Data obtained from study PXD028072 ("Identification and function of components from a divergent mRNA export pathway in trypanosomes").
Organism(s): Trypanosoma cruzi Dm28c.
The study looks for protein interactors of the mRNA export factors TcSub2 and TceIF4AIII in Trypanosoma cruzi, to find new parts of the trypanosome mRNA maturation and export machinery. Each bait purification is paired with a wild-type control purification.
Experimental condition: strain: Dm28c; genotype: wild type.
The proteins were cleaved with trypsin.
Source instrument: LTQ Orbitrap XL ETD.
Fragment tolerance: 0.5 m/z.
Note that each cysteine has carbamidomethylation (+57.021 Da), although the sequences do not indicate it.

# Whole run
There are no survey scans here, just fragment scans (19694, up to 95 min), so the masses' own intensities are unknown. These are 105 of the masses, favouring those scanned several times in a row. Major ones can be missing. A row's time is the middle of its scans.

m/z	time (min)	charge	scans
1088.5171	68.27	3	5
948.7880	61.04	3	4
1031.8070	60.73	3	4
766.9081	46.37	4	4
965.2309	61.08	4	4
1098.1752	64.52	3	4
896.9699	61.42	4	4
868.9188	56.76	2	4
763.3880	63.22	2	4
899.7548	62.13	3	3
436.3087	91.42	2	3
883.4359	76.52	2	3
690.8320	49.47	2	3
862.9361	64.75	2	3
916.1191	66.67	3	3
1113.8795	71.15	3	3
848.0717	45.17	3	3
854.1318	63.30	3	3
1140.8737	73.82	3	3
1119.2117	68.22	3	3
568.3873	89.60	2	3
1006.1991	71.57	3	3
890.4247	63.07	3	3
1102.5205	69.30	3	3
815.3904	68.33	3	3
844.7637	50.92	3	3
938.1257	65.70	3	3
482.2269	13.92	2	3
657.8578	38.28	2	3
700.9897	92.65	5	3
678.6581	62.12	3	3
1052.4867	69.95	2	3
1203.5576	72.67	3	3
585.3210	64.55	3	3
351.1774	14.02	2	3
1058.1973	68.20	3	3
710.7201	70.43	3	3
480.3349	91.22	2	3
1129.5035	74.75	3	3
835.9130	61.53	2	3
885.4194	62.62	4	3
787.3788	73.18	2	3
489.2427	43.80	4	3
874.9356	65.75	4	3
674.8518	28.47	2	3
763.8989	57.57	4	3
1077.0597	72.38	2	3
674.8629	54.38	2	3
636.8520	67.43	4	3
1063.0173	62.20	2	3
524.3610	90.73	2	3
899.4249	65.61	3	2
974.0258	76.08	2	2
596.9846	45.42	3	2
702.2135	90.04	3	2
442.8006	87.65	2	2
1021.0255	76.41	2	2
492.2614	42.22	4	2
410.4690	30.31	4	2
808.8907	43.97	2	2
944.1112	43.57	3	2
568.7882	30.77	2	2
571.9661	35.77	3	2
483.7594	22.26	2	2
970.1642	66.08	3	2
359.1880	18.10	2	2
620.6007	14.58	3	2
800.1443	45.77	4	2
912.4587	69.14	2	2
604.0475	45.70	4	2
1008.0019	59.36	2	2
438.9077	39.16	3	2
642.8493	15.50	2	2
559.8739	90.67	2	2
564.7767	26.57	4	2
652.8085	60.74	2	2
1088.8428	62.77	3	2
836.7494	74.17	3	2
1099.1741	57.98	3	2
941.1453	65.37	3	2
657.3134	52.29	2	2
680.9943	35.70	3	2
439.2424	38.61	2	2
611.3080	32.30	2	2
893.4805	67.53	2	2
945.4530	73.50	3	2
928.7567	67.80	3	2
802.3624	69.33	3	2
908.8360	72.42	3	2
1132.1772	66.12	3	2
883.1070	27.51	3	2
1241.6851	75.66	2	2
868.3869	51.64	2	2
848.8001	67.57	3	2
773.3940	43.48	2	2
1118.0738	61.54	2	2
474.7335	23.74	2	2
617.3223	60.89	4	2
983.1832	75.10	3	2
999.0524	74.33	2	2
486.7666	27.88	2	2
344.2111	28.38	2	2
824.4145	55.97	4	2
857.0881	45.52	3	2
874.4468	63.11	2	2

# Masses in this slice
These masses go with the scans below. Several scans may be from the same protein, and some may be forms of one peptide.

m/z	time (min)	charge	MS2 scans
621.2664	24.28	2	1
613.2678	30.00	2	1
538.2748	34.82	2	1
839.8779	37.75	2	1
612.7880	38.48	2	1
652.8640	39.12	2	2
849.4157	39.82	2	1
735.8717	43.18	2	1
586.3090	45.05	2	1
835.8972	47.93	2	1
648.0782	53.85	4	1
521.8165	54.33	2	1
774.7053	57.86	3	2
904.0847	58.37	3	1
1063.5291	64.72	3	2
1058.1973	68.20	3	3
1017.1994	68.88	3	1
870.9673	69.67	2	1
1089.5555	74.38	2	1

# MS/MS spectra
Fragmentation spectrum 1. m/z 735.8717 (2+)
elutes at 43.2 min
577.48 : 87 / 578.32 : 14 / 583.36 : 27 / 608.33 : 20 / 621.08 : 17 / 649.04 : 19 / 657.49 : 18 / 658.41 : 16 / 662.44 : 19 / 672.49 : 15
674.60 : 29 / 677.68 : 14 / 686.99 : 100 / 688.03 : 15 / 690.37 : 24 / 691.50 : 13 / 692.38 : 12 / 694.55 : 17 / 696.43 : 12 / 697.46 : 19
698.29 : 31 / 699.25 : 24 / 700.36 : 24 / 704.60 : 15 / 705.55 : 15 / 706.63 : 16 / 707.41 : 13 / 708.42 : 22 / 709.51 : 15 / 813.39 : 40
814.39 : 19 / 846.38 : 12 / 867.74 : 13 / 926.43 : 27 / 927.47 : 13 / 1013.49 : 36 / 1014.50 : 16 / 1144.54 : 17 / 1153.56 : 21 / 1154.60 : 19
Proposed peptide: GVVAMSIDDGTIHR
Assignment confidence: 0.99
From: Succinate dehydrogenase [ubiquinone] flavoprotein subunit, mitochondrial (TCDM_06962, V5BFJ9)
Peak identities:
577.48 : 87 <unknown> / 578.32 : 14 <unknown> / 583.36 : 27 <y5> / 608.33 : 20 <y11++> / 621.08 : 17 <unknown> / 649.04 : 19 <unknown> / 657.49 : 18 <unknown> / 658.41 : 16 <unknown> / 662.44 : 19 <unknown> / 672.49 : 15 <unknown>
674.60 : 29 <unknown> / 677.68 : 14 <unknown> / 686.99 : 100 <unknown> / 688.03 : 15 <unknown> / 690.37 : 24 <unknown> / 691.50 : 13 <unknown> / 692.38 : 12 <unknown> / 694.55 : 17 <unknown> / 696.43 : 12 <unknown> / 697.46 : 19 <unknown>
698.29 : 31 <y6> / 699.25 : 24 <unknown> / 700.36 : 24 <unknown> / 704.60 : 15 <unknown> / 705.55 : 15 <unknown> / 706.63 : 16 <unknown> / 707.41 : 13 <unknown> / 708.42 : 22 <unknown> / 709.51 : 15 <unknown> / 813.39 : 40 <y7>
814.39 : 19 <y7 13C> / 846.38 : 12 <unknown> / 867.74 : 13 <unknown> / 926.43 : 27 <y8> / 927.47 : 13 <y8 13C> / 1013.49 : 36 <y9> / 1014.50 : 16 <y9 13C> / 1144.54 : 17 <y10> / 1153.56 : 21 <unknown> / 1154.60 : 19 <unknown>

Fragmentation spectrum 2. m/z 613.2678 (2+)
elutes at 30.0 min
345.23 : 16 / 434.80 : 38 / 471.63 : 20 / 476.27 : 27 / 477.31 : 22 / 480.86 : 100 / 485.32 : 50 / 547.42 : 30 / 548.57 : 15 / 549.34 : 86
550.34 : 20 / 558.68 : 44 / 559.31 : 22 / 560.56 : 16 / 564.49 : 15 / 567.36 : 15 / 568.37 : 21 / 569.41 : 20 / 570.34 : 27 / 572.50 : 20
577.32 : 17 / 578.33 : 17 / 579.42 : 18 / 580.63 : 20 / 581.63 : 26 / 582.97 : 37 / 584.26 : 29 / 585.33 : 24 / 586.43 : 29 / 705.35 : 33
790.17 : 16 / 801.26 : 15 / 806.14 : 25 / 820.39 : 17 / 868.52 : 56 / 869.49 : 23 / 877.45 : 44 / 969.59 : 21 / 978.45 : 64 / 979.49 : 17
Proposed peptide: SCTGDGTAMVAR
Assignment confidence: 0.99
From: Succinate dehydrogenase [ubiquinone] flavoprotein subunit, mitochondrial (TCDM_06962, V5BFJ9)
Peak identities:
345.23 : 16 <y3> / 434.80 : 38 <unknown> / 471.63 : 20 <unknown> / 476.27 : 27 <y4> / 477.31 : 22 <unknown> / 480.86 : 100 <unknown> / 485.32 : 50 <unknown> / 547.42 : 30 <y5> / 548.57 : 15 <unknown> / 549.34 : 86 <unknown>
550.34 : 20 <unknown> / 558.68 : 44 <unknown> / 559.31 : 22 <unknown> / 560.56 : 16 <unknown> / 564.49 : 15 <unknown> / 567.36 : 15 <unknown> / 568.37 : 21 <unknown> / 569.41 : 20 <unknown> / 570.34 : 27 <unknown> / 572.50 : 20 <unknown>
577.32 : 17 <unknown> / 578.33 : 17 <unknown> / 579.42 : 18 <unknown> / 580.63 : 20 <unknown> / 581.63 : 26 <unknown> / 582.97 : 37 <unknown> / 584.26 : 29 <unknown> / 585.33 : 24 <unknown> / 586.43 : 29 <unknown> / 705.35 : 33 <y7>
790.17 : 16 <unknown> / 801.26 : 15 <unknown> / 806.14 : 25 <unknown> / 820.39 : 17 <y8> / 868.52 : 56 <unknown> / 869.49 : 23 <unknown> / 877.45 : 44 <y9> / 969.59 : 21 <unknown> / 978.45 : 64 <y10> / 979.49 : 17 <y10 13C>

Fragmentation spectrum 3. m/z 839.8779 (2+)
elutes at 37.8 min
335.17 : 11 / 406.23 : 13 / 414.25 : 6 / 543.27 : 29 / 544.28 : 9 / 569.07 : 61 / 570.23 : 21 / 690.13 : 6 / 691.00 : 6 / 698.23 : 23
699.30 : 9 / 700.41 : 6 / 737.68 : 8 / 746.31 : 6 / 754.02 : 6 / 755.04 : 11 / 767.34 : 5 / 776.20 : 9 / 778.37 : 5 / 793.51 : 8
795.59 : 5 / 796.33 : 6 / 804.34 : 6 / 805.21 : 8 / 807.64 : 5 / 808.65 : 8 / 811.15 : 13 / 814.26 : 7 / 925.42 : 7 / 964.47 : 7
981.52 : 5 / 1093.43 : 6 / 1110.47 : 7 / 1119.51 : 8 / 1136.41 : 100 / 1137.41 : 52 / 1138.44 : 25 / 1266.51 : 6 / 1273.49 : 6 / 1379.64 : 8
Proposed peptide: AVENEPNNLEYACR
Assignment confidence: 0.99
From: Uncharacterized protein (TCDM_02894, V5DLL6)
Peak identities:
335.17 : 11 <y2> / 406.23 : 13 <y3> / 414.25 : 6 <b4> / 543.27 : 29 <b5> / 544.28 : 9 <b5 13C> / 569.07 : 61 <y4 or y9++> / 570.23 : 21 <unknown> / 690.13 : 6 <unknown> / 691.00 : 6 <unknown> / 698.23 : 23 <y5>
699.30 : 9 <y5 13C> / 700.41 : 6 <unknown> / 737.68 : 8 <unknown> / 746.31 : 6 <unknown> / 754.02 : 6 <unknown> / 755.04 : 11 <y12++> / 767.34 : 5 <unknown> / 776.20 : 9 <unknown> / 778.37 : 5 <unknown> / 793.51 : 8 <unknown>
795.59 : 5 <unknown> / 796.33 : 6 <unknown> / 804.34 : 6 <y13++> / 805.21 : 8 <unknown> / 807.64 : 5 <unknown> / 808.65 : 8 <unknown> / 811.15 : 13 <y6> / 814.26 : 7 <unknown> / 925.42 : 7 <y7> / 964.47 : 7 <b9-NH3>
981.52 : 5 <b9> / 1093.43 : 6 <b10-NH3> / 1110.47 : 7 <b10> / 1119.51 : 8 <y9-NH3> / 1136.41 : 100 <y9> / 1137.41 : 52 <y9 13C> / 1138.44 : 25 <unknown> / 1266.51 : 6 <unknown> / 1273.49 : 6 <b11> / 1379.64 : 8 <y11>

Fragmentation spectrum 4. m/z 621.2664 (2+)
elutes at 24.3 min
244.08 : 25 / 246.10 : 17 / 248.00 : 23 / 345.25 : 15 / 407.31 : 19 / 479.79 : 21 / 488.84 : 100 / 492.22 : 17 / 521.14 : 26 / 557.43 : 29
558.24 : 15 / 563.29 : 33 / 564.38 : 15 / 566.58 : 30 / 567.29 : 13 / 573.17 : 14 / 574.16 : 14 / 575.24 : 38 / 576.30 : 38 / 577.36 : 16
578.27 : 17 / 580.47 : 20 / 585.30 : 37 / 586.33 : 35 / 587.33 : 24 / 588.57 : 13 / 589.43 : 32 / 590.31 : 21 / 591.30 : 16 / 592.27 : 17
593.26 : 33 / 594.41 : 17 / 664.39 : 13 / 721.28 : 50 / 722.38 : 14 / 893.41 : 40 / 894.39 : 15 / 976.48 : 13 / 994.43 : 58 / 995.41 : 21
Against scan 2, the neutral mass is about 16.00 Da heavier. Recurring here: scan 2's y3. Shifted by that mass: scan 2's y4 to 492.22, y5 to 563.29, y7 to 721.28, y9 to 893.41, y10 to 994.43.
Proposed peptide: SCTGDGTAM[Oxidation]VAR
Assignment confidence: 0.99
From: Succinate dehydrogenase [ubiquinone] flavoprotein subunit, mitochondrial (TCDM_06962, V5BFJ9)
Peak identities:
244.08 : 25 <unknown> / 246.10 : 17 <y2> / 248.00 : 23 <b2> / 345.25 : 15 <y3> / 407.31 : 19 <unknown> / 479.79 : 21 <unknown> / 488.84 : 100 <unknown> / 492.22 : 17 <y4> / 521.14 : 26 <b5> / 557.43 : 29 <unknown>
558.24 : 15 <unknown> / 563.29 : 33 <y5> / 564.38 : 15 <y5 13C> / 566.58 : 30 <unknown> / 567.29 : 13 <unknown> / 573.17 : 14 <unknown> / 574.16 : 14 <unknown> / 575.24 : 38 <unknown> / 576.30 : 38 <unknown> / 577.36 : 16 <unknown>
578.27 : 17 <unknown> / 580.47 : 20 <unknown> / 585.30 : 37 <unknown> / 586.33 : 35 <unknown> / 587.33 : 24 <unknown> / 588.57 : 13 <unknown> / 589.43 : 32 <unknown> / 590.31 : 21 <unknown> / 591.30 : 16 <unknown> / 592.27 : 17 <unknown>
593.26 : 33 <unknown> / 594.41 : 17 <unknown> / 664.39 : 13 <y6> / 721.28 : 50 <y7> / 722.38 : 14 <y7 13C> / 893.41 : 40 <y9> / 894.39 : 15 <y9 13C> / 976.48 : 13 <unknown> / 994.43 : 58 <y10> / 995.41 : 21 <y10 13C>

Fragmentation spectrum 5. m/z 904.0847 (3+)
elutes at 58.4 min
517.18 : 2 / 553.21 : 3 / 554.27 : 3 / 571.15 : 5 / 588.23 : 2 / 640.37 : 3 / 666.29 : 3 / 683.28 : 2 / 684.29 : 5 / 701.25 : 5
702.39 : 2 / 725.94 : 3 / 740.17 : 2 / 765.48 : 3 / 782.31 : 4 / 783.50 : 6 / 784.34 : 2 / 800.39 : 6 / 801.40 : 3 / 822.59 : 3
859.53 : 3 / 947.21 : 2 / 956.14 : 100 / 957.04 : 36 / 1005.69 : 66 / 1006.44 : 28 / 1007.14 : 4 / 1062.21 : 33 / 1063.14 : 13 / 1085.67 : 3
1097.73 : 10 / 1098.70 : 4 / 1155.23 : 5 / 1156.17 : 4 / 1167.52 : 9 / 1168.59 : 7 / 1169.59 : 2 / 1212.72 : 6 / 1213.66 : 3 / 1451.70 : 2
Proposed peptide: NGDDDAIVPGLLAAGECACASVHGANR
Assignment confidence: 0.90
From: Succinate dehydrogenase [ubiquinone] flavoprotein subunit, mitochondrial (TCDM_06962, V5BFJ9)
Peak identities:
517.18 : 2 <b5> / 553.21 : 3 <unknown> / 554.27 : 3 <unknown> / 571.15 : 5 <b6-NH3> / 588.23 : 2 <b6> / 640.37 : 3 <unknown> / 666.29 : 3 <y12++> / 683.28 : 2 <b7-H2O> / 684.29 : 5 <b7-NH3> / 701.25 : 5 <b7>
702.39 : 2 <b7 13C> / 725.94 : 3 <unknown> / 740.17 : 2 <unknown> / 765.48 : 3 <unknown> / 782.31 : 4 <b8-H2O> / 783.50 : 6 <unknown> / 784.34 : 2 <unknown> / 800.39 : 6 <b8> / 801.40 : 3 <b8 13C> / 822.59 : 3 <y16++>
859.53 : 3 <unknown> / 947.21 : 2 <unknown> / 956.14 : 100 <y19++> / 957.04 : 36 <unknown> / 1005.69 : 66 <y20++> / 1006.44 : 28 <unknown> / 1007.14 : 4 <unknown> / 1062.21 : 33 <y21++> / 1063.14 : 13 <unknown> / 1085.67 : 3 <unknown>
1097.73 : 10 <y22++> / 1098.70 : 4 <unknown> / 1155.23 : 5 <y23++> / 1156.17 : 4 <unknown> / 1167.52 : 9 <unknown> / 1168.59 : 7 <unknown> / 1169.59 : 2 <unknown> / 1212.72 : 6 <y24++> / 1213.66 : 3 <unknown> / 1451.70 : 2 <unknown>

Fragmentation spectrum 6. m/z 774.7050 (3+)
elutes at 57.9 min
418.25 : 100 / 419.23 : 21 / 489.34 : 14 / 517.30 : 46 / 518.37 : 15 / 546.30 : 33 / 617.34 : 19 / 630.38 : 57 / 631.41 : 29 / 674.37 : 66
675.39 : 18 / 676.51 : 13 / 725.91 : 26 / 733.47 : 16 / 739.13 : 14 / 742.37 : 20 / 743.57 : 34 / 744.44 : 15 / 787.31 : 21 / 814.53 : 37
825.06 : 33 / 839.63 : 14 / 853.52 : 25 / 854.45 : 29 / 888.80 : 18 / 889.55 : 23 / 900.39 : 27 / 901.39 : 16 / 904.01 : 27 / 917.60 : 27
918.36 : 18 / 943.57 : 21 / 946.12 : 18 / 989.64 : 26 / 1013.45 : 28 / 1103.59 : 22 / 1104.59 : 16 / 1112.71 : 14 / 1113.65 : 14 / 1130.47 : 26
Proposed peptide: AYPMIDHTFDCVVVGAGGSGLR
Assignment confidence: 0.90
From: Succinate dehydrogenase [ubiquinone] flavoprotein subunit, mitochondrial (TCDM_06962, V5BFJ9)
Peak identities:
418.25 : 100 <unknown> / 419.23 : 21 <unknown> / 489.34 : 14 <y5> / 517.30 : 46 <unknown> / 518.37 : 15 <unknown> / 546.30 : 33 <y6> / 617.34 : 19 <y7> / 630.38 : 57 <unknown> / 631.41 : 29 <unknown> / 674.37 : 66 <y8>
675.39 : 18 <y8 13C> / 676.51 : 13 <unknown> / 725.91 : 26 <b12++> / 733.47 : 16 <unknown> / 739.13 : 14 <unknown> / 742.37 : 20 <unknown> / 743.57 : 34 <unknown> / 744.44 : 15 <unknown> / 787.31 : 21 <unknown> / 814.53 : 37 <unknown>
825.06 : 33 <b14++> / 839.63 : 14 <unknown> / 853.52 : 25 <b15++> / 854.45 : 29 <y10-H2O> / 888.80 : 18 <b16++> / 889.55 : 23 <unknown> / 900.39 : 27 <unknown> / 901.39 : 16 <unknown> / 904.01 : 27 <unknown> / 917.60 : 27 <b17++>
918.36 : 18 <unknown> / 943.57 : 21 <unknown> / 946.12 : 18 <b18++> / 989.64 : 26 <b19++> / 1013.45 : 28 <unknown> / 1103.59 : 22 <unknown> / 1104.59 : 16 <unknown> / 1112.71 : 14 <unknown> / 1113.65 : 14 <unknown> / 1130.47 : 26 <unknown>

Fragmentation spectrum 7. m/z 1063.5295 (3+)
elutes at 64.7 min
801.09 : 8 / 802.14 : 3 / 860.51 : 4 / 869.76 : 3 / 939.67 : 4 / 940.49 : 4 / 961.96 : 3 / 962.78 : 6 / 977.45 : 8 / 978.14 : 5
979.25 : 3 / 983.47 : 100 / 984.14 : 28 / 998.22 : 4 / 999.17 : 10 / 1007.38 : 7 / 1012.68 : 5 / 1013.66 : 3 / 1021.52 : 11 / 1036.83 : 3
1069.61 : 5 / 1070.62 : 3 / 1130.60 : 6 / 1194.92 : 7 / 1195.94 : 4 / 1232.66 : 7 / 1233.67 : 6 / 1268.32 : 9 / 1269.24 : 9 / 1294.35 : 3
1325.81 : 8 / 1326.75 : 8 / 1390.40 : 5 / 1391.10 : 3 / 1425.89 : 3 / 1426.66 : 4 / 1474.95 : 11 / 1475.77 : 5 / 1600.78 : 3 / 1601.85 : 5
Proposed peptide: AGLPAEDM[Oxidation]EFVQFHPTGIYGPGVLITEGAR
Assignment confidence: 0.90
From: Succinate dehydrogenase [ubiquinone] flavoprotein subunit, mitochondrial (TCDM_06962, V5BFJ9)
Peak identities:
801.09 : 8 <y16++> / 802.14 : 3 <unknown> / 860.51 : 4 <unknown> / 869.76 : 3 <y17++> / 939.67 : 4 <unknown> / 940.49 : 4 <unknown> / 961.96 : 3 <unknown> / 962.78 : 6 <unknown> / 977.45 : 8 <unknown> / 978.14 : 5 <unknown>
979.25 : 3 <unknown> / 983.47 : 100 <y27+++> / 984.14 : 28 <unknown> / 998.22 : 4 <unknown> / 999.17 : 10 <unknown> / 1007.38 : 7 <unknown> / 1012.68 : 5 <y10> / 1013.66 : 3 <y10 13C> / 1021.52 : 11 <unknown> / 1036.83 : 3 <unknown>
1069.61 : 5 <y11> / 1070.62 : 3 <y11 13C> / 1130.60 : 6 <unknown> / 1194.92 : 7 <unknown> / 1195.94 : 4 <unknown> / 1232.66 : 7 <y12> / 1233.67 : 6 <y12 13C> / 1268.32 : 9 <y23++> / 1269.24 : 9 <unknown> / 1294.35 : 3 <unknown>
1325.81 : 8 <y24++> / 1326.75 : 8 <unknown> / 1390.40 : 5 <y25++> / 1391.10 : 3 <unknown> / 1425.89 : 3 <y26++> / 1426.66 : 4 <unknown> / 1474.95 : 11 <unknown> / 1475.77 : 5 <unknown> / 1600.78 : 3 <y16> / 1601.85 : 5 <unknown>

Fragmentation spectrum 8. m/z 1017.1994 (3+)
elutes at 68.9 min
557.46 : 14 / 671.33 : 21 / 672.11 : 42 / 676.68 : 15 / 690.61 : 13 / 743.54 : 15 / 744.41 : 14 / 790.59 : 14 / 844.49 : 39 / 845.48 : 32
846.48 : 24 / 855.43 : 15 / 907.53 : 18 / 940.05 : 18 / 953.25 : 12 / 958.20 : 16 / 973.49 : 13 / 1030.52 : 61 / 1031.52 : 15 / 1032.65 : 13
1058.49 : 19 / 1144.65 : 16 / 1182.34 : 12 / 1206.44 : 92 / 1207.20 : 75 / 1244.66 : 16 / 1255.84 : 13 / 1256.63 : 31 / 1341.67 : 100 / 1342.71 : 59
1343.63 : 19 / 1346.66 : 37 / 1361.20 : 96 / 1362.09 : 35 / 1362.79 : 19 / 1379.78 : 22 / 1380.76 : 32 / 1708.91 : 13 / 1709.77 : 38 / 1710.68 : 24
Proposed peptide: ESIPIVPTVHYNMGGIPTLWTGEVVSPR
Assignment confidence: 0.90
From: Succinate dehydrogenase [ubiquinone] flavoprotein subunit, mitochondrial (TCDM_06962, V5BFJ9)
Peak identities:
557.46 : 14 <y5> / 671.33 : 21 <y12++> / 672.11 : 42 <unknown> / 676.68 : 15 <unknown> / 690.61 : 13 <unknown> / 743.54 : 15 <y7> / 744.41 : 14 <unknown> / 790.59 : 14 <unknown> / 844.49 : 39 <y8> / 845.48 : 32 <unknown>
846.48 : 24 <unknown> / 855.43 : 15 <b16++> / 907.53 : 18 <y17++ or y25+++> / 940.05 : 18 <unknown> / 953.25 : 12 <unknown> / 958.20 : 16 <unknown> / 973.49 : 13 <unknown> / 1030.52 : 61 <y9> / 1031.52 : 15 <y9 13C> / 1032.65 : 13 <unknown>
1058.49 : 19 <unknown> / 1144.65 : 16 <unknown> / 1182.34 : 12 <unknown> / 1206.44 : 92 <y22++> / 1207.20 : 75 <unknown> / 1244.66 : 16 <y11> / 1255.84 : 13 <y23++> / 1256.63 : 31 <unknown> / 1341.67 : 100 <y12> / 1342.71 : 59 <y12 13C>
1343.63 : 19 <unknown> / 1346.66 : 37 <b25++> / 1361.20 : 96 <y25++> / 1362.09 : 35 <unknown> / 1362.79 : 19 <unknown> / 1379.78 : 22 <unknown> / 1380.76 : 32 <b26-H2O++> / 1708.91 : 13 <b16> / 1709.77 : 38 <unknown> / 1710.68 : 24 <unknown>

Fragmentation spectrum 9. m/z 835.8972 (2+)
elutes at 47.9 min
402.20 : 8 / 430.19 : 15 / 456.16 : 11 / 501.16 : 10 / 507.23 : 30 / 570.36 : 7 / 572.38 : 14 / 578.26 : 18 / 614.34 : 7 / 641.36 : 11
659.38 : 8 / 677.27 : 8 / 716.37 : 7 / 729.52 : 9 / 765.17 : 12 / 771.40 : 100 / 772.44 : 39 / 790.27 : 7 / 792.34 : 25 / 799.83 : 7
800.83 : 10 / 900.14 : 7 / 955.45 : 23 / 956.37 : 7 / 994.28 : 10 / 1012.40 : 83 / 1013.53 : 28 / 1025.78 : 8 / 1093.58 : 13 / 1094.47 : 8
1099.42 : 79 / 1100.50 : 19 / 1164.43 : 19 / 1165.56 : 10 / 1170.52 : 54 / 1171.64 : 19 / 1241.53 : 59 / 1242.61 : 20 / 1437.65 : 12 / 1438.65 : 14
Proposed peptide: AAMGVAASGYDVACISK
Assignment confidence: 0.99
From: Succinate dehydrogenase [ubiquinone] flavoprotein subunit, mitochondrial (TCDM_06962, V5BFJ9)
Peak identities:
402.20 : 8 <a5> / 430.19 : 15 <b5> / 456.16 : 11 <unknown> / 501.16 : 10 <b6> / 507.23 : 30 <y4> / 570.36 : 7 <unknown> / 572.38 : 14 <b7> / 578.26 : 18 <y5> / 614.34 : 7 <unknown> / 641.36 : 11 <b8-H2O>
659.38 : 8 <unknown> / 677.27 : 8 <y6> / 716.37 : 7 <b9> / 729.52 : 9 <unknown> / 765.17 : 12 <y15++> / 771.40 : 100 <unknown> / 772.44 : 39 <unknown> / 790.27 : 7 <unknown> / 792.34 : 25 <y7> / 799.83 : 7 <unknown>
800.83 : 10 <y16++> / 900.14 : 7 <unknown> / 955.45 : 23 <y8> / 956.37 : 7 <y8 13C> / 994.28 : 10 <b11> / 1012.40 : 83 <y9> / 1013.53 : 28 <y9 13C> / 1025.78 : 8 <unknown> / 1093.58 : 13 <b12> / 1094.47 : 8 <b12 13C>
1099.42 : 79 <y10> / 1100.50 : 19 <y10 13C> / 1164.43 : 19 <b13> / 1165.56 : 10 <b13 13C> / 1170.52 : 54 <y11> / 1171.64 : 19 <y11 13C> / 1241.53 : 59 <y12> / 1242.61 : 20 <y12 13C> / 1437.65 : 12 <b15> / 1438.65 : 14 <unknown>

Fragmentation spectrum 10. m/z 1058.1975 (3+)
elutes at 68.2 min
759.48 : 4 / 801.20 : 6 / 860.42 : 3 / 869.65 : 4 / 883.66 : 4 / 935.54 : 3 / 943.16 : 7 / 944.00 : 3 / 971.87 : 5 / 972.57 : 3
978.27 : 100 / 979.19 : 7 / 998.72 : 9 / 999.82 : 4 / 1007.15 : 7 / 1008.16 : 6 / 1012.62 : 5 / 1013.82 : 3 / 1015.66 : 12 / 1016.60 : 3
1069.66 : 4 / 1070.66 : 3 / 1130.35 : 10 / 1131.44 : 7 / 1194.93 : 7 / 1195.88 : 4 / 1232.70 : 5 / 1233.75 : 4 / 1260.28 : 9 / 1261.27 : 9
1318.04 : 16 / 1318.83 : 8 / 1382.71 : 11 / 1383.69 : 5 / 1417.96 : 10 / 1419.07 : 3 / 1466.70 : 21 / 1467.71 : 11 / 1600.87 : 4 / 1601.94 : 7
Against scan 7, the neutral mass is about 16.00 Da lighter. Shared peaks include scan 7's y10, y11, y12, y16, y16++ and y17++. Moved by the same mass, divided by the ion's charge: scan 7's y23++ to 1260.28, y24++ to 1318.04, y26++ to 1417.96, y27+++ to 978.27.
Proposed peptide: AGLPAEDMEFVQFHPTGIYGPGVLITEGAR
Assignment confidence: 0.90
From: Succinate dehydrogenase [ubiquinone] flavoprotein subunit, mitochondrial (TCDM_06962, V5BFJ9)
Peak identities:
759.48 : 4 <y7> / 801.20 : 6 <y16++> / 860.42 : 3 <unknown> / 869.65 : 4 <y17++> / 883.66 : 4 <unknown> / 935.54 : 3 <unknown> / 943.16 : 7 <y18++> / 944.00 : 3 <unknown> / 971.87 : 5 <unknown> / 972.57 : 3 <unknown>
978.27 : 100 <y27+++> / 979.19 : 7 <unknown> / 998.72 : 9 <unknown> / 999.82 : 4 <unknown> / 1007.15 : 7 <y19++> / 1008.16 : 6 <unknown> / 1012.62 : 5 <y10> / 1013.82 : 3 <y10 13C> / 1015.66 : 12 <y28+++> / 1016.60 : 3 <unknown>
1069.66 : 4 <y11> / 1070.66 : 3 <y11 13C> / 1130.35 : 10 <y21++> / 1131.44 : 7 <unknown> / 1194.93 : 7 <y22++> / 1195.88 : 4 <unknown> / 1232.70 : 5 <y12> / 1233.75 : 4 <y12 13C> / 1260.28 : 9 <y23++> / 1261.27 : 9 <unknown>
1318.04 : 16 <y24++> / 1318.83 : 8 <unknown> / 1382.71 : 11 <unknown> / 1383.69 : 5 <unknown> / 1417.96 : 10 <y26++> / 1419.07 : 3 <unknown> / 1466.70 : 21 <y27++> / 1467.71 : 11 <unknown> / 1600.87 : 4 <y16> / 1601.94 : 7 <unknown>

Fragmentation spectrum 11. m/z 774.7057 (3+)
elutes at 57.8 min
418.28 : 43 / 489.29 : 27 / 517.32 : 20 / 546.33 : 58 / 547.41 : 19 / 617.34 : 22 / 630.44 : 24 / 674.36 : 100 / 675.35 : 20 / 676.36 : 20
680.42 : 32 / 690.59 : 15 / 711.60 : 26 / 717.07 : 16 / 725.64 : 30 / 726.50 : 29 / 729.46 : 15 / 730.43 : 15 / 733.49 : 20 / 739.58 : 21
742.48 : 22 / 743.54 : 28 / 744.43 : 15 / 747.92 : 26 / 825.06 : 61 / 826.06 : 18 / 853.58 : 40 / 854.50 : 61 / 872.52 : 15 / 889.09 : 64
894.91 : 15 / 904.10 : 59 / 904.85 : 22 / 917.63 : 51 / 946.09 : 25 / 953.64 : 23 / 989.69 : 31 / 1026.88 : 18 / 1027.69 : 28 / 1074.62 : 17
The same precursor as scan 6 and at about the same time. Shared peaks include that scan's b16++, b17++, b18++, b19++, y5, y6, y7 and y8.
Proposed peptide: AYPMIDHTFDCVVVGAGGSGLR
Assignment confidence: 0.90
From: Succinate dehydrogenase [ubiquinone] flavoprotein subunit, mitochondrial (TCDM_06962, V5BFJ9)
Peak identities:
418.28 : 43 <unknown> / 489.29 : 27 <y5> / 517.32 : 20 <unknown> / 546.33 : 58 <y6> / 547.41 : 19 <y6 13C> / 617.34 : 22 <y7> / 630.44 : 24 <unknown> / 674.36 : 100 <y8> / 675.35 : 20 <y8 13C> / 676.36 : 20 <b11++>
680.42 : 32 <unknown> / 690.59 : 15 <unknown> / 711.60 : 26 <unknown> / 717.07 : 16 <unknown> / 725.64 : 30 <b12++> / 726.50 : 29 <unknown> / 729.46 : 15 <unknown> / 730.43 : 15 <unknown> / 733.49 : 20 <unknown> / 739.58 : 21 <unknown>
742.48 : 22 <unknown> / 743.54 : 28 <unknown> / 744.43 : 15 <unknown> / 747.92 : 26 <y15++> / 825.06 : 61 <b14++> / 826.06 : 18 <unknown> / 853.58 : 40 <b15++> / 854.50 : 61 <unknown> / 872.52 : 15 <y10> / 889.09 : 64 <b16++>
894.91 : 15 <unknown> / 904.10 : 59 <unknown> / 904.85 : 22 <unknown> / 917.63 : 51 <b17++> / 946.09 : 25 <b18++> / 953.64 : 23 <unknown> / 989.69 : 31 <b19++> / 1026.88 : 18 <unknown> / 1027.69 : 28 <unknown> / 1074.62 : 17 <b21++>

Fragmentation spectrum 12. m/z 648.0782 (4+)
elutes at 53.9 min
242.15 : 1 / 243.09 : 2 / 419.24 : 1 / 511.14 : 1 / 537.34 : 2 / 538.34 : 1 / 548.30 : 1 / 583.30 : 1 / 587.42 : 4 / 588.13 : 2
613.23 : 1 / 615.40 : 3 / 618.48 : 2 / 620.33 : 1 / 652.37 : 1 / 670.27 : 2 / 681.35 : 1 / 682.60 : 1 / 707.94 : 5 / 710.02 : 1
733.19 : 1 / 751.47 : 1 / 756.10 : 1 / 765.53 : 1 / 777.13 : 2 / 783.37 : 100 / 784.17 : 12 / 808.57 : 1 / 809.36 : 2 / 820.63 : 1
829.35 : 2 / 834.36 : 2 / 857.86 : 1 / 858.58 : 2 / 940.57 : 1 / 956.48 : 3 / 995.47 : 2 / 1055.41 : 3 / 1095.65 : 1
Proposed peptide: NQPELRPDAGESSIADLDGILHNK
Assignment confidence: 0.90
From: Succinate dehydrogenase [ubiquinone] flavoprotein subunit, mitochondrial (TCDM_06962, V5BFJ9)
Peak identities:
242.15 : 1 <unknown> / 243.09 : 2 <b2> / 419.24 : 1 <unknown> / 511.14 : 1 <unknown> / 537.34 : 2 <unknown> / 538.34 : 1 <unknown> / 548.30 : 1 <unknown> / 583.30 : 1 <unknown> / 587.42 : 4 <unknown> / 588.13 : 2 <unknown>
613.23 : 1 <unknown> / 615.40 : 3 <unknown> / 618.48 : 2 <unknown> / 620.33 : 1 <unknown> / 652.37 : 1 <unknown> / 670.27 : 2 <y19+++> / 681.35 : 1 <unknown> / 682.60 : 1 <unknown> / 707.94 : 5 <y20+++> / 710.02 : 1 <unknown>
733.19 : 1 <unknown> / 751.47 : 1 <unknown> / 756.10 : 1 <unknown> / 765.53 : 1 <unknown> / 777.13 : 2 <unknown> / 783.37 : 100 <b15++ or y22+++> / 784.17 : 12 <unknown> / 808.57 : 1 <unknown> / 809.36 : 2 <unknown> / 820.63 : 1 <unknown>
829.35 : 2 <unknown> / 834.36 : 2 <unknown> / 857.86 : 1 <unknown> / 858.58 : 2 <unknown> / 940.57 : 1 <unknown> / 956.48 : 3 <unknown> / 995.47 : 2 <unknown> / 1055.41 : 3 <unknown> / 1095.65 : 1 <unknown>

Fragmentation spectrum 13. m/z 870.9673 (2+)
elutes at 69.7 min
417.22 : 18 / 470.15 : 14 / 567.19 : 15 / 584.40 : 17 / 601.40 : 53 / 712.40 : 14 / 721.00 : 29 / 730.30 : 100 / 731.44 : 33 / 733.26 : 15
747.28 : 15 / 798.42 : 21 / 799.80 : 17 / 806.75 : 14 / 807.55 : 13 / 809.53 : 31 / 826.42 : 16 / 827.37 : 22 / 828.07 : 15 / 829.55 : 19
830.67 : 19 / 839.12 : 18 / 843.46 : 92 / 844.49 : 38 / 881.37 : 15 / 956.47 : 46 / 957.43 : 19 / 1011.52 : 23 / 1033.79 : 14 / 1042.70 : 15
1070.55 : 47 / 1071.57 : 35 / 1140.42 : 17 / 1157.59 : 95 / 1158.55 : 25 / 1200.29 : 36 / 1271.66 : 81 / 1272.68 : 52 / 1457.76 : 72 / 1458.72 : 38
Proposed peptide: SPVWNSNLIEALELR
Assignment confidence: 0.99
From: Succinate dehydrogenase [ubiquinone] flavoprotein subunit, mitochondrial (TCDM_06962, V5BFJ9)
Peak identities:
417.22 : 18 <y3> / 470.15 : 14 <b4> / 567.19 : 15 <b5-NH3> / 584.40 : 17 <b5 or y5-NH3> / 601.40 : 53 <y5> / 712.40 : 14 <y6-H2O> / 721.00 : 29 <unknown> / 730.30 : 100 <y6> / 731.44 : 33 <y6 13C> / 733.26 : 15 <unknown>
747.28 : 15 <unknown> / 798.42 : 21 <unknown> / 799.80 : 17 <unknown> / 806.75 : 14 <unknown> / 807.55 : 13 <unknown> / 809.53 : 31 <unknown> / 826.42 : 16 <y7-NH3> / 827.37 : 22 <y14++> / 828.07 : 15 <unknown> / 829.55 : 19 <unknown>
830.67 : 19 <unknown> / 839.12 : 18 <unknown> / 843.46 : 92 <y7> / 844.49 : 38 <y7 13C> / 881.37 : 15 <b8-NH3> / 956.47 : 46 <y8> / 957.43 : 19 <y8 13C> / 1011.52 : 23 <b9> / 1033.79 : 14 <unknown> / 1042.70 : 15 <unknown>
1070.55 : 47 <y9> / 1071.57 : 35 <y9 13C> / 1140.42 : 17 <b10> / 1157.59 : 95 <y10> / 1158.55 : 25 <y10 13C> / 1200.29 : 36 <unknown> / 1271.66 : 81 <y11> / 1272.68 : 52 <y11 13C> / 1457.76 : 72 <y12> / 1458.72 : 38 <y12 13C>

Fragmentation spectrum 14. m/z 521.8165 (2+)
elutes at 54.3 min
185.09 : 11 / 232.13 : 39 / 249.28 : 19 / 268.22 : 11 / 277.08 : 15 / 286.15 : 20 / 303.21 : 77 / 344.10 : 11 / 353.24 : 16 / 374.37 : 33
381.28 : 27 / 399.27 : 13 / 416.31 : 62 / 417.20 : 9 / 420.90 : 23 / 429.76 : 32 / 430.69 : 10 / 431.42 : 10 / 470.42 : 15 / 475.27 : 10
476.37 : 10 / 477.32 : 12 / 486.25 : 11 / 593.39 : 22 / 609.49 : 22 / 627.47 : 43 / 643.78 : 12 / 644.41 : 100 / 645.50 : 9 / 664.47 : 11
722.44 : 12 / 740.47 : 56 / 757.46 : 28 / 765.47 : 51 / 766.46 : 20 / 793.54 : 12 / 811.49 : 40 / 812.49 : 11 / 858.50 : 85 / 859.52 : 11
Proposed peptide: AITLEVLAGR
Assignment confidence: 0.99
From: Succinate dehydrogenase [ubiquinone] flavoprotein subunit, mitochondrial (TCDM_06962, V5BFJ9)
Peak identities:
185.09 : 11 <b2> / 232.13 : 39 <y2> / 249.28 : 19 <unknown> / 268.22 : 11 <b3-H2O> / 277.08 : 15 <unknown> / 286.15 : 20 <b3> / 303.21 : 77 <y3> / 344.10 : 11 <unknown> / 353.24 : 16 <unknown> / 374.37 : 33 <unknown>
381.28 : 27 <b4-H2O> / 399.27 : 13 <b4> / 416.31 : 62 <y4> / 417.20 : 9 <y4 13C> / 420.90 : 23 <unknown> / 429.76 : 32 <y8++> / 430.69 : 10 <unknown> / 431.42 : 10 <unknown> / 470.42 : 15 <unknown> / 475.27 : 10 <unknown>
476.37 : 10 <unknown> / 477.32 : 12 <unknown> / 486.25 : 11 <y9++> / 593.39 : 22 <unknown> / 609.49 : 22 <unknown> / 627.47 : 43 <b6> / 643.78 : 12 <unknown> / 644.41 : 100 <y6> / 645.50 : 9 <y6 13C> / 664.47 : 11 <unknown>
722.44 : 12 <b7-H2O> / 740.47 : 56 <b7> / 757.46 : 28 <y7> / 765.47 : 51 <unknown> / 766.46 : 20 <unknown> / 793.54 : 12 <b8-H2O> / 811.49 : 40 <b8> / 812.49 : 11 <b8 13C> / 858.50 : 85 <y8> / 859.52 : 11 <y8 13C>

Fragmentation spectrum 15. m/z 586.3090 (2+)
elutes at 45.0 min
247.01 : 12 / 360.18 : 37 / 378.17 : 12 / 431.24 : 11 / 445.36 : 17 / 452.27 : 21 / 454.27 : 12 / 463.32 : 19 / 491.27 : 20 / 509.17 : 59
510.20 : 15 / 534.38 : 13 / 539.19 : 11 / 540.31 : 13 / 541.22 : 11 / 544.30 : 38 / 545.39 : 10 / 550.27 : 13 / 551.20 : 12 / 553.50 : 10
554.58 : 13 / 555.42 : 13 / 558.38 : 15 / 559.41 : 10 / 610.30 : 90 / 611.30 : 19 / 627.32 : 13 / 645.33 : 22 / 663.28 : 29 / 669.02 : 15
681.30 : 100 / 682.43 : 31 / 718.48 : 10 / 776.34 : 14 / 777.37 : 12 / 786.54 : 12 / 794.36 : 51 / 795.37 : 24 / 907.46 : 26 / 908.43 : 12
Proposed peptide: YTILATGGYGR
Assignment confidence: 0.99
From: Succinate dehydrogenase [ubiquinone] flavoprotein subunit, mitochondrial (TCDM_06962, V5BFJ9)
Peak identities:
247.01 : 12 <b2-H2O> / 360.18 : 37 <b3-H2O> / 378.17 : 12 <b3> / 431.24 : 11 <unknown> / 445.36 : 17 <unknown> / 452.27 : 21 <y4> / 454.27 : 12 <y9++> / 463.32 : 19 <a4> / 491.27 : 20 <b4> / 509.17 : 59 <y5>
510.20 : 15 <y5 13C> / 534.38 : 13 <unknown> / 539.19 : 11 <unknown> / 540.31 : 13 <unknown> / 541.22 : 11 <unknown> / 544.30 : 38 <b5-H2O> / 545.39 : 10 <b5-H2O 13C> / 550.27 : 13 <unknown> / 551.20 : 12 <unknown> / 553.50 : 10 <unknown>
554.58 : 13 <unknown> / 555.42 : 13 <unknown> / 558.38 : 15 <unknown> / 559.41 : 10 <unknown> / 610.30 : 90 <y6> / 611.30 : 19 <y6 13C> / 627.32 : 13 <unknown> / 645.33 : 22 <b6-H2O> / 663.28 : 29 <b6 or y7-H2O> / 669.02 : 15 <unknown>
681.30 : 100 <y7> / 682.43 : 31 <y7 13C> / 718.48 : 10 <unknown> / 776.34 : 14 <y8-H2O> / 777.37 : 12 <unknown> / 786.54 : 12 <unknown> / 794.36 : 51 <y8> / 795.37 : 24 <y8 13C> / 907.46 : 26 <y9> / 908.43 : 12 <y9 13C>

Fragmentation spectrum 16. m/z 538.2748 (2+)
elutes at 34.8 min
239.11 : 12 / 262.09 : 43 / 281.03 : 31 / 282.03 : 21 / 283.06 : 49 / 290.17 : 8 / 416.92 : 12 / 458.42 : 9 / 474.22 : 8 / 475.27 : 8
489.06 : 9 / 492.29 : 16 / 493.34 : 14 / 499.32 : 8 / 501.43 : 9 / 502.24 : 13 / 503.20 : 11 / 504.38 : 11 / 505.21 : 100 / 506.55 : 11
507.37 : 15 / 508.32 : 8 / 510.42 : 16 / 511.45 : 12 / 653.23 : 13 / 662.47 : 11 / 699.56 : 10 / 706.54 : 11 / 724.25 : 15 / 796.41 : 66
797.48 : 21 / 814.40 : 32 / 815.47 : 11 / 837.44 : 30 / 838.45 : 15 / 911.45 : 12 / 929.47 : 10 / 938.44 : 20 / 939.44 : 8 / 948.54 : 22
Proposed peptide: HTLAYLDDK
Assignment confidence: 0.99
From: Succinate dehydrogenase [ubiquinone] flavoprotein subunit, mitochondrial (TCDM_06962, V5BFJ9)
Peak identities:
239.11 : 12 <b2> / 262.09 : 43 <y2> / 281.03 : 31 <unknown> / 282.03 : 21 <unknown> / 283.06 : 49 <unknown> / 290.17 : 8 <unknown> / 416.92 : 12 <unknown> / 458.42 : 9 <unknown> / 474.22 : 8 <unknown> / 475.27 : 8 <unknown>
489.06 : 9 <unknown> / 492.29 : 16 <unknown> / 493.34 : 14 <unknown> / 499.32 : 8 <unknown> / 501.43 : 9 <unknown> / 502.24 : 13 <unknown> / 503.20 : 11 <unknown> / 504.38 : 11 <unknown> / 505.21 : 100 <unknown> / 506.55 : 11 <unknown>
507.37 : 15 <unknown> / 508.32 : 8 <unknown> / 510.42 : 16 <unknown> / 511.45 : 12 <unknown> / 653.23 : 13 <y5> / 662.47 : 11 <unknown> / 699.56 : 10 <unknown> / 706.54 : 11 <unknown> / 724.25 : 15 <y6> / 796.41 : 66 <b7-H2O>
797.48 : 21 <b7-H2O 13C> / 814.40 : 32 <b7> / 815.47 : 11 <b7 13C> / 837.44 : 30 <y7> / 838.45 : 15 <y7 13C> / 911.45 : 12 <b8-H2O> / 929.47 : 10 <b8> / 938.44 : 20 <y8> / 939.44 : 8 <y8 13C> / 948.54 : 22 <unknown>

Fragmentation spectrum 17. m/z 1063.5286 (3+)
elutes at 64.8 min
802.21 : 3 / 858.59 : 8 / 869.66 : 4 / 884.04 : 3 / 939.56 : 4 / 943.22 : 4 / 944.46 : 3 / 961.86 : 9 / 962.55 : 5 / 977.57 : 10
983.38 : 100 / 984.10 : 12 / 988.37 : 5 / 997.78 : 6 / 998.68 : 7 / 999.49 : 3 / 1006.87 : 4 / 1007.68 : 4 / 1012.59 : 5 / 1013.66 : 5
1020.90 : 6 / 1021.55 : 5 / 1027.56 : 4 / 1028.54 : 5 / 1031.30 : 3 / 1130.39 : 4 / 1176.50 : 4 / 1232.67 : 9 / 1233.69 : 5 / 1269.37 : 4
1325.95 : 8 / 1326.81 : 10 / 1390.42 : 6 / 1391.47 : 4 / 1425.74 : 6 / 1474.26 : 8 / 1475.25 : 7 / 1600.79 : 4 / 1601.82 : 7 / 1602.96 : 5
The same precursor as scan 7 and at about the same time. Recurring here: that scan's y10, y12, y16, y17++, y24++, y25++, y26++ and y27+++.
Proposed peptide: AGLPAEDM[Oxidation]EFVQFHPTGIYGPGVLITEGAR
Assignment confidence: 0.90
From: Succinate dehydrogenase [ubiquinone] flavoprotein subunit, mitochondrial (TCDM_06962, V5BFJ9)
Peak identities:
802.21 : 3 <unknown> / 858.59 : 8 <y8> / 869.66 : 4 <y17++> / 884.04 : 3 <unknown> / 939.56 : 4 <unknown> / 943.22 : 4 <y18++> / 944.46 : 3 <unknown> / 961.86 : 9 <unknown> / 962.55 : 5 <unknown> / 977.57 : 10 <y27-H2O+++ or y27-NH3+++>
983.38 : 100 <y27+++> / 984.10 : 12 <unknown> / 988.37 : 5 <unknown> / 997.78 : 6 <unknown> / 998.68 : 7 <unknown> / 999.49 : 3 <unknown> / 1006.87 : 4 <unknown> / 1007.68 : 4 <unknown> / 1012.59 : 5 <y10> / 1013.66 : 5 <unknown>
1020.90 : 6 <unknown> / 1021.55 : 5 <unknown> / 1027.56 : 4 <unknown> / 1028.54 : 5 <unknown> / 1031.30 : 3 <unknown> / 1130.39 : 4 <y21++> / 1176.50 : 4 <b11> / 1232.67 : 9 <y12> / 1233.69 : 5 <y12 13C> / 1269.37 : 4 <unknown>
1325.95 : 8 <y24++> / 1326.81 : 10 <unknown> / 1390.42 : 6 <y25++> / 1391.47 : 4 <unknown> / 1425.74 : 6 <y26++> / 1474.26 : 8 <y27++> / 1475.25 : 7 <unknown> / 1600.79 : 4 <y16> / 1601.82 : 7 <unknown> / 1602.96 : 5 <unknown>

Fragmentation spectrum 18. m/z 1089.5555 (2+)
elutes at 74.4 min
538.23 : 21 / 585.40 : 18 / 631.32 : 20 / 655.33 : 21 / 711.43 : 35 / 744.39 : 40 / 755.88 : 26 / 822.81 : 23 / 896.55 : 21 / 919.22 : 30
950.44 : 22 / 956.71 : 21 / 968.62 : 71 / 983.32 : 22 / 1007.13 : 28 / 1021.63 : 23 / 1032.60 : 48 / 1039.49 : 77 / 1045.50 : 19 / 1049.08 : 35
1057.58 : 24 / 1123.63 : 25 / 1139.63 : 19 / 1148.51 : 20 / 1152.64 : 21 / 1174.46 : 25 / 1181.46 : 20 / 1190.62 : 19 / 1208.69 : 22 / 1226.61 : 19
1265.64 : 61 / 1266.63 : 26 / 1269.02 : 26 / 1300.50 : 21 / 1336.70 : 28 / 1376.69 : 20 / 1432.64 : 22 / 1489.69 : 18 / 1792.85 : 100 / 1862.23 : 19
Proposed peptide: NPSSPEVMALLAETTVLYDK
Assignment confidence: 0.90
From: Uncharacterized protein (TCDM_02894, V5DLL6)
Peak identities:
538.23 : 21 <y4> / 585.40 : 18 <unknown> / 631.32 : 20 <unknown> / 655.33 : 21 <unknown> / 711.43 : 35 <b7> / 744.39 : 40 <unknown> / 755.88 : 26 <unknown> / 822.81 : 23 <unknown> / 896.55 : 21 <unknown> / 919.22 : 30 <unknown>
950.44 : 22 <y8-H2O> / 956.71 : 21 <unknown> / 968.62 : 71 <y8> / 983.32 : 22 <unknown> / 1007.13 : 28 <unknown> / 1021.63 : 23 <unknown> / 1032.60 : 48 <y19++> / 1039.49 : 77 <y9> / 1045.50 : 19 <unknown> / 1049.08 : 35 <unknown>
1057.58 : 24 <unknown> / 1123.63 : 25 <unknown> / 1139.63 : 19 <b11> / 1148.51 : 20 <unknown> / 1152.64 : 21 <y10> / 1174.46 : 25 <unknown> / 1181.46 : 20 <unknown> / 1190.62 : 19 <unknown> / 1208.69 : 22 <unknown> / 1226.61 : 19 <unknown>
1265.64 : 61 <y11> / 1266.63 : 26 <y11 13C> / 1269.02 : 26 <unknown> / 1300.50 : 21 <unknown> / 1336.70 : 28 <y12> / 1376.69 : 20 <unknown> / 1432.64 : 22 <unknown> / 1489.69 : 18 <unknown> / 1792.85 : 100 <y16> / 1862.23 : 19 <unknown>

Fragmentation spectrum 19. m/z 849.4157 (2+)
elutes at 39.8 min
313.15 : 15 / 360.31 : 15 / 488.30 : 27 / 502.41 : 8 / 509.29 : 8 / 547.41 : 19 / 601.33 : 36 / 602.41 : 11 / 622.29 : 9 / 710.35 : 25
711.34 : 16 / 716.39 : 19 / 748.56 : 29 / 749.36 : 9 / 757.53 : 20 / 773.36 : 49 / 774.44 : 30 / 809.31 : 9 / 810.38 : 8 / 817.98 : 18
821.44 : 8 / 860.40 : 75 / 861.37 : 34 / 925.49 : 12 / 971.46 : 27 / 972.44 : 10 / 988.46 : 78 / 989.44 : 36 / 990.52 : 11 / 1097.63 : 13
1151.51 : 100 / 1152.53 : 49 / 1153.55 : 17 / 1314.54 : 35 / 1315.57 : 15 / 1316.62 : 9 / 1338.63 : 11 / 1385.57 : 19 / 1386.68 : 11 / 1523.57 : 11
Proposed peptide: LAQAYYQSGDLQNAR
Assignment confidence: 0.99
From: Uncharacterized protein (TCDM_02894, V5DLL6)
Peak identities:
313.15 : 15 <b3> / 360.31 : 15 <y3> / 488.30 : 27 <y4> / 502.41 : 8 <unknown> / 509.29 : 8 <unknown> / 547.41 : 19 <b5> / 601.33 : 36 <y5> / 602.41 : 11 <y5 13C> / 622.29 : 9 <unknown> / 710.35 : 25 <b6>
711.34 : 16 <unknown> / 716.39 : 19 <y6> / 748.56 : 29 <y13-H2O++> / 749.36 : 9 <unknown> / 757.53 : 20 <y13++> / 773.36 : 49 <y7> / 774.44 : 30 <y7 13C> / 809.31 : 9 <unknown> / 810.38 : 8 <unknown> / 817.98 : 18 <unknown>
821.44 : 8 <b7-NH3> / 860.40 : 75 <y8> / 861.37 : 34 <y8 13C> / 925.49 : 12 <b8> / 971.46 : 27 <y9-NH3> / 972.44 : 10 <y9-NH3 13C> / 988.46 : 78 <y9> / 989.44 : 36 <y9 13C> / 990.52 : 11 <unknown> / 1097.63 : 13 <unknown>
1151.51 : 100 <y10> / 1152.53 : 49 <y10 13C> / 1153.55 : 17 <unknown> / 1314.54 : 35 <y11> / 1315.57 : 15 <y11 13C> / 1316.62 : 9 <unknown> / 1338.63 : 11 <b12> / 1385.57 : 19 <y12> / 1386.68 : 11 <y12 13C> / 1523.57 : 11 <b14>

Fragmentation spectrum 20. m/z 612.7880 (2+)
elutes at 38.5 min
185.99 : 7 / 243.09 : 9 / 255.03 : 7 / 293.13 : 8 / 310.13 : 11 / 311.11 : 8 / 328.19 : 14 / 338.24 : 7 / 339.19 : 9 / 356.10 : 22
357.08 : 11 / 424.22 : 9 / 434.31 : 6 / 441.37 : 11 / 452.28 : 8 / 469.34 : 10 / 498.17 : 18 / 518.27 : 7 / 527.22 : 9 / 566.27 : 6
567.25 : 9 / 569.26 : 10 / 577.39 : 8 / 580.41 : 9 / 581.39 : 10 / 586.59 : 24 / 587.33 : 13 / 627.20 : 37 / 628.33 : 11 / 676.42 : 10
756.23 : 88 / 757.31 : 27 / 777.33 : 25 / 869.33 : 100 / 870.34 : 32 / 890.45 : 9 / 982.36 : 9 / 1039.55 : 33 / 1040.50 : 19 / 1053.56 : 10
Proposed peptide: GQGIIEECYR
Assignment confidence: 0.99
From: Succinate dehydrogenase [ubiquinone] flavoprotein subunit, mitochondrial (TCDM_06962, V5BFJ9)
Peak identities:
185.99 : 7 <b2> / 243.09 : 9 <b3> / 255.03 : 7 <unknown> / 293.13 : 8 <unknown> / 310.13 : 11 <unknown> / 311.11 : 8 <unknown> / 328.19 : 14 <a4> / 338.24 : 7 <unknown> / 339.19 : 9 <b4-NH3> / 356.10 : 22 <b4>
357.08 : 11 <unknown> / 424.22 : 9 <unknown> / 434.31 : 6 <unknown> / 441.37 : 11 <unknown> / 452.28 : 8 <b5-NH3> / 469.34 : 10 <b5> / 498.17 : 18 <y3> / 518.27 : 7 <unknown> / 527.22 : 9 <unknown> / 566.27 : 6 <unknown>
567.25 : 9 <unknown> / 569.26 : 10 <unknown> / 577.39 : 8 <unknown> / 580.41 : 9 <unknown> / 581.39 : 10 <unknown> / 586.59 : 24 <unknown> / 587.33 : 13 <unknown> / 627.20 : 37 <y4> / 628.33 : 11 <y4 13C> / 676.42 : 10 <unknown>
756.23 : 88 <y5> / 757.31 : 27 <y5 13C> / 777.33 : 25 <unknown> / 869.33 : 100 <y6> / 870.34 : 32 <y6 13C> / 890.45 : 9 <unknown> / 982.36 : 9 <y7> / 1039.55 : 33 <y8> / 1040.50 : 19 <y8 13C> / 1053.56 : 10 <unknown>

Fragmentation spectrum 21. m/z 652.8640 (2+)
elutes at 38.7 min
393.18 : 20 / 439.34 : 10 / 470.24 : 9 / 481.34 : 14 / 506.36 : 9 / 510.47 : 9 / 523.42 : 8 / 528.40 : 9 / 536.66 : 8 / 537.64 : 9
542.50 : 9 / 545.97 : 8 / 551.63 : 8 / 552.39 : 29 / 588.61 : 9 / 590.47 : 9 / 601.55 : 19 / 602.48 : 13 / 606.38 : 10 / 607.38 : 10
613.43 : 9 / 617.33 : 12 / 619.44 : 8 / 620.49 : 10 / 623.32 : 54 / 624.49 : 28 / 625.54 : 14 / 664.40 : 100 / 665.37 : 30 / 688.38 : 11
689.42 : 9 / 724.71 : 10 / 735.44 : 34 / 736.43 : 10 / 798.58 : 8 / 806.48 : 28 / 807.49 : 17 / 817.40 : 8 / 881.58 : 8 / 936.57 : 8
Proposed peptide: GAIASVAAPPPPEK
Assignment confidence: 0.90
From: Uncharacterized protein (TCDM_02894, V5DLL6)
Peak identities:
393.18 : 20 <unknown> / 439.34 : 10 <unknown> / 470.24 : 9 <y4> / 481.34 : 14 <b6-H2O> / 506.36 : 9 <unknown> / 510.47 : 9 <unknown> / 523.42 : 8 <unknown> / 528.40 : 9 <unknown> / 536.66 : 8 <unknown> / 537.64 : 9 <unknown>
542.50 : 9 <unknown> / 545.97 : 8 <unknown> / 551.63 : 8 <unknown> / 552.39 : 29 <b7-H2O> / 588.61 : 9 <unknown> / 590.47 : 9 <unknown> / 601.55 : 19 <unknown> / 602.48 : 13 <unknown> / 606.38 : 10 <unknown> / 607.38 : 10 <unknown>
613.43 : 9 <unknown> / 617.33 : 12 <unknown> / 619.44 : 8 <unknown> / 620.49 : 10 <unknown> / 623.32 : 54 <b8-H2O> / 624.49 : 28 <b8-H2O 13C> / 625.54 : 14 <unknown> / 664.40 : 100 <y6> / 665.37 : 30 <y6 13C> / 688.38 : 11 <unknown>
689.42 : 9 <unknown> / 724.71 : 10 <unknown> / 735.44 : 34 <y7> / 736.43 : 10 <y7 13C> / 798.58 : 8 <unknown> / 806.48 : 28 <y8> / 807.49 : 17 <y8 13C> / 817.40 : 8 <b10-H2O> / 881.58 : 8 <unknown> / 936.57 : 8 <unknown>

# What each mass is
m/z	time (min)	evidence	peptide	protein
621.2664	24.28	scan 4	SCTGDGTAM[Oxidation]VAR	Succinate dehydrogenase [ubiquinone] flavoprotein subunit, mitochondrial (V5BFJ9)
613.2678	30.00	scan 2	SCTGDGTAMVAR	Succinate dehydrogenase [ubiquinone] flavoprotein subunit, mitochondrial (V5BFJ9)
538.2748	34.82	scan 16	HTLAYLDDK	Succinate dehydrogenase [ubiquinone] flavoprotein subunit, mitochondrial (V5BFJ9)
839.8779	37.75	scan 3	AVENEPNNLEYACR	Uncharacterized protein (V5DLL6)
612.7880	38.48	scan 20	GQGIIEECYR	Succinate dehydrogenase [ubiquinone] flavoprotein subunit, mitochondrial (V5BFJ9)
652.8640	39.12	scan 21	GAIASVAAPPPPEK	Uncharacterized protein (V5DLL6)
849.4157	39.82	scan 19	LAQAYYQSGDLQNAR	Uncharacterized protein (V5DLL6)
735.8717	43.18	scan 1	GVVAMSIDDGTIHR	Succinate dehydrogenase [ubiquinone] flavoprotein subunit, mitochondrial (V5BFJ9)
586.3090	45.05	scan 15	YTILATGGYGR	Succinate dehydrogenase [ubiquinone] flavoprotein subunit, mitochondrial (V5BFJ9)
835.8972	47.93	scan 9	AAMGVAASGYDVACISK	Succinate dehydrogenase [ubiquinone] flavoprotein subunit, mitochondrial (V5BFJ9)
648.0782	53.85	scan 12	NQPELRPDAGESSIADLDGILHNK	Succinate dehydrogenase [ubiquinone] flavoprotein subunit, mitochondrial (V5BFJ9)
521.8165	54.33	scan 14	AITLEVLAGR	Succinate dehydrogenase [ubiquinone] flavoprotein subunit, mitochondrial (V5BFJ9)
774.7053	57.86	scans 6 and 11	AYPMIDHTFDCVVVGAGGSGLR	Succinate dehydrogenase [ubiquinone] flavoprotein subunit, mitochondrial (V5BFJ9)
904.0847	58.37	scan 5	NGDDDAIVPGLLAAGECACASVHGANR	Succinate dehydrogenase [ubiquinone] flavoprotein subunit, mitochondrial (V5BFJ9)
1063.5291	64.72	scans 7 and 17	AGLPAEDM[Oxidation]EFVQFHPTGIYGPGVLITEGAR	Succinate dehydrogenase [ubiquinone] flavoprotein subunit, mitochondrial (V5BFJ9)
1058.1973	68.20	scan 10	AGLPAEDMEFVQFHPTGIYGPGVLITEGAR	Succinate dehydrogenase [ubiquinone] flavoprotein subunit, mitochondrial (V5BFJ9)
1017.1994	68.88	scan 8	ESIPIVPTVHYNMGGIPTLWTGEVVSPR	Succinate dehydrogenase [ubiquinone] flavoprotein subunit, mitochondrial (V5BFJ9)
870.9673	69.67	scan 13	SPVWNSNLIEALELR	Succinate dehydrogenase [ubiquinone] flavoprotein subunit, mitochondrial (V5BFJ9)
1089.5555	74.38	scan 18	NPSSPEVMALLAETTVLYDK	Uncharacterized protein (V5DLL6)

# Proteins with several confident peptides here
- Scans 1, 2, 4, 5, 6, 7, 8, 9, 10, 11, 12, 13, 14, 15, 16, 17 and 20: 13 peptides of Succinate dehydrogenase [ubiquinone] flavoprotein subunit, mitochondrial (TCDM_06962, V5BFJ9). These scans cover residues 16-54, 194-207, 212-222, 232-273, 307-316, 359-413, 443-466, 498-507, 518-532 and 571-579 of its 609 residues.
- Scans 3, 18, 19 and 21: 4 peptides of Uncharacterized protein (TCDM_02894, V5DLL6). These scans cover residues 16-29, 71-90 and 222-250 of its 292 residues.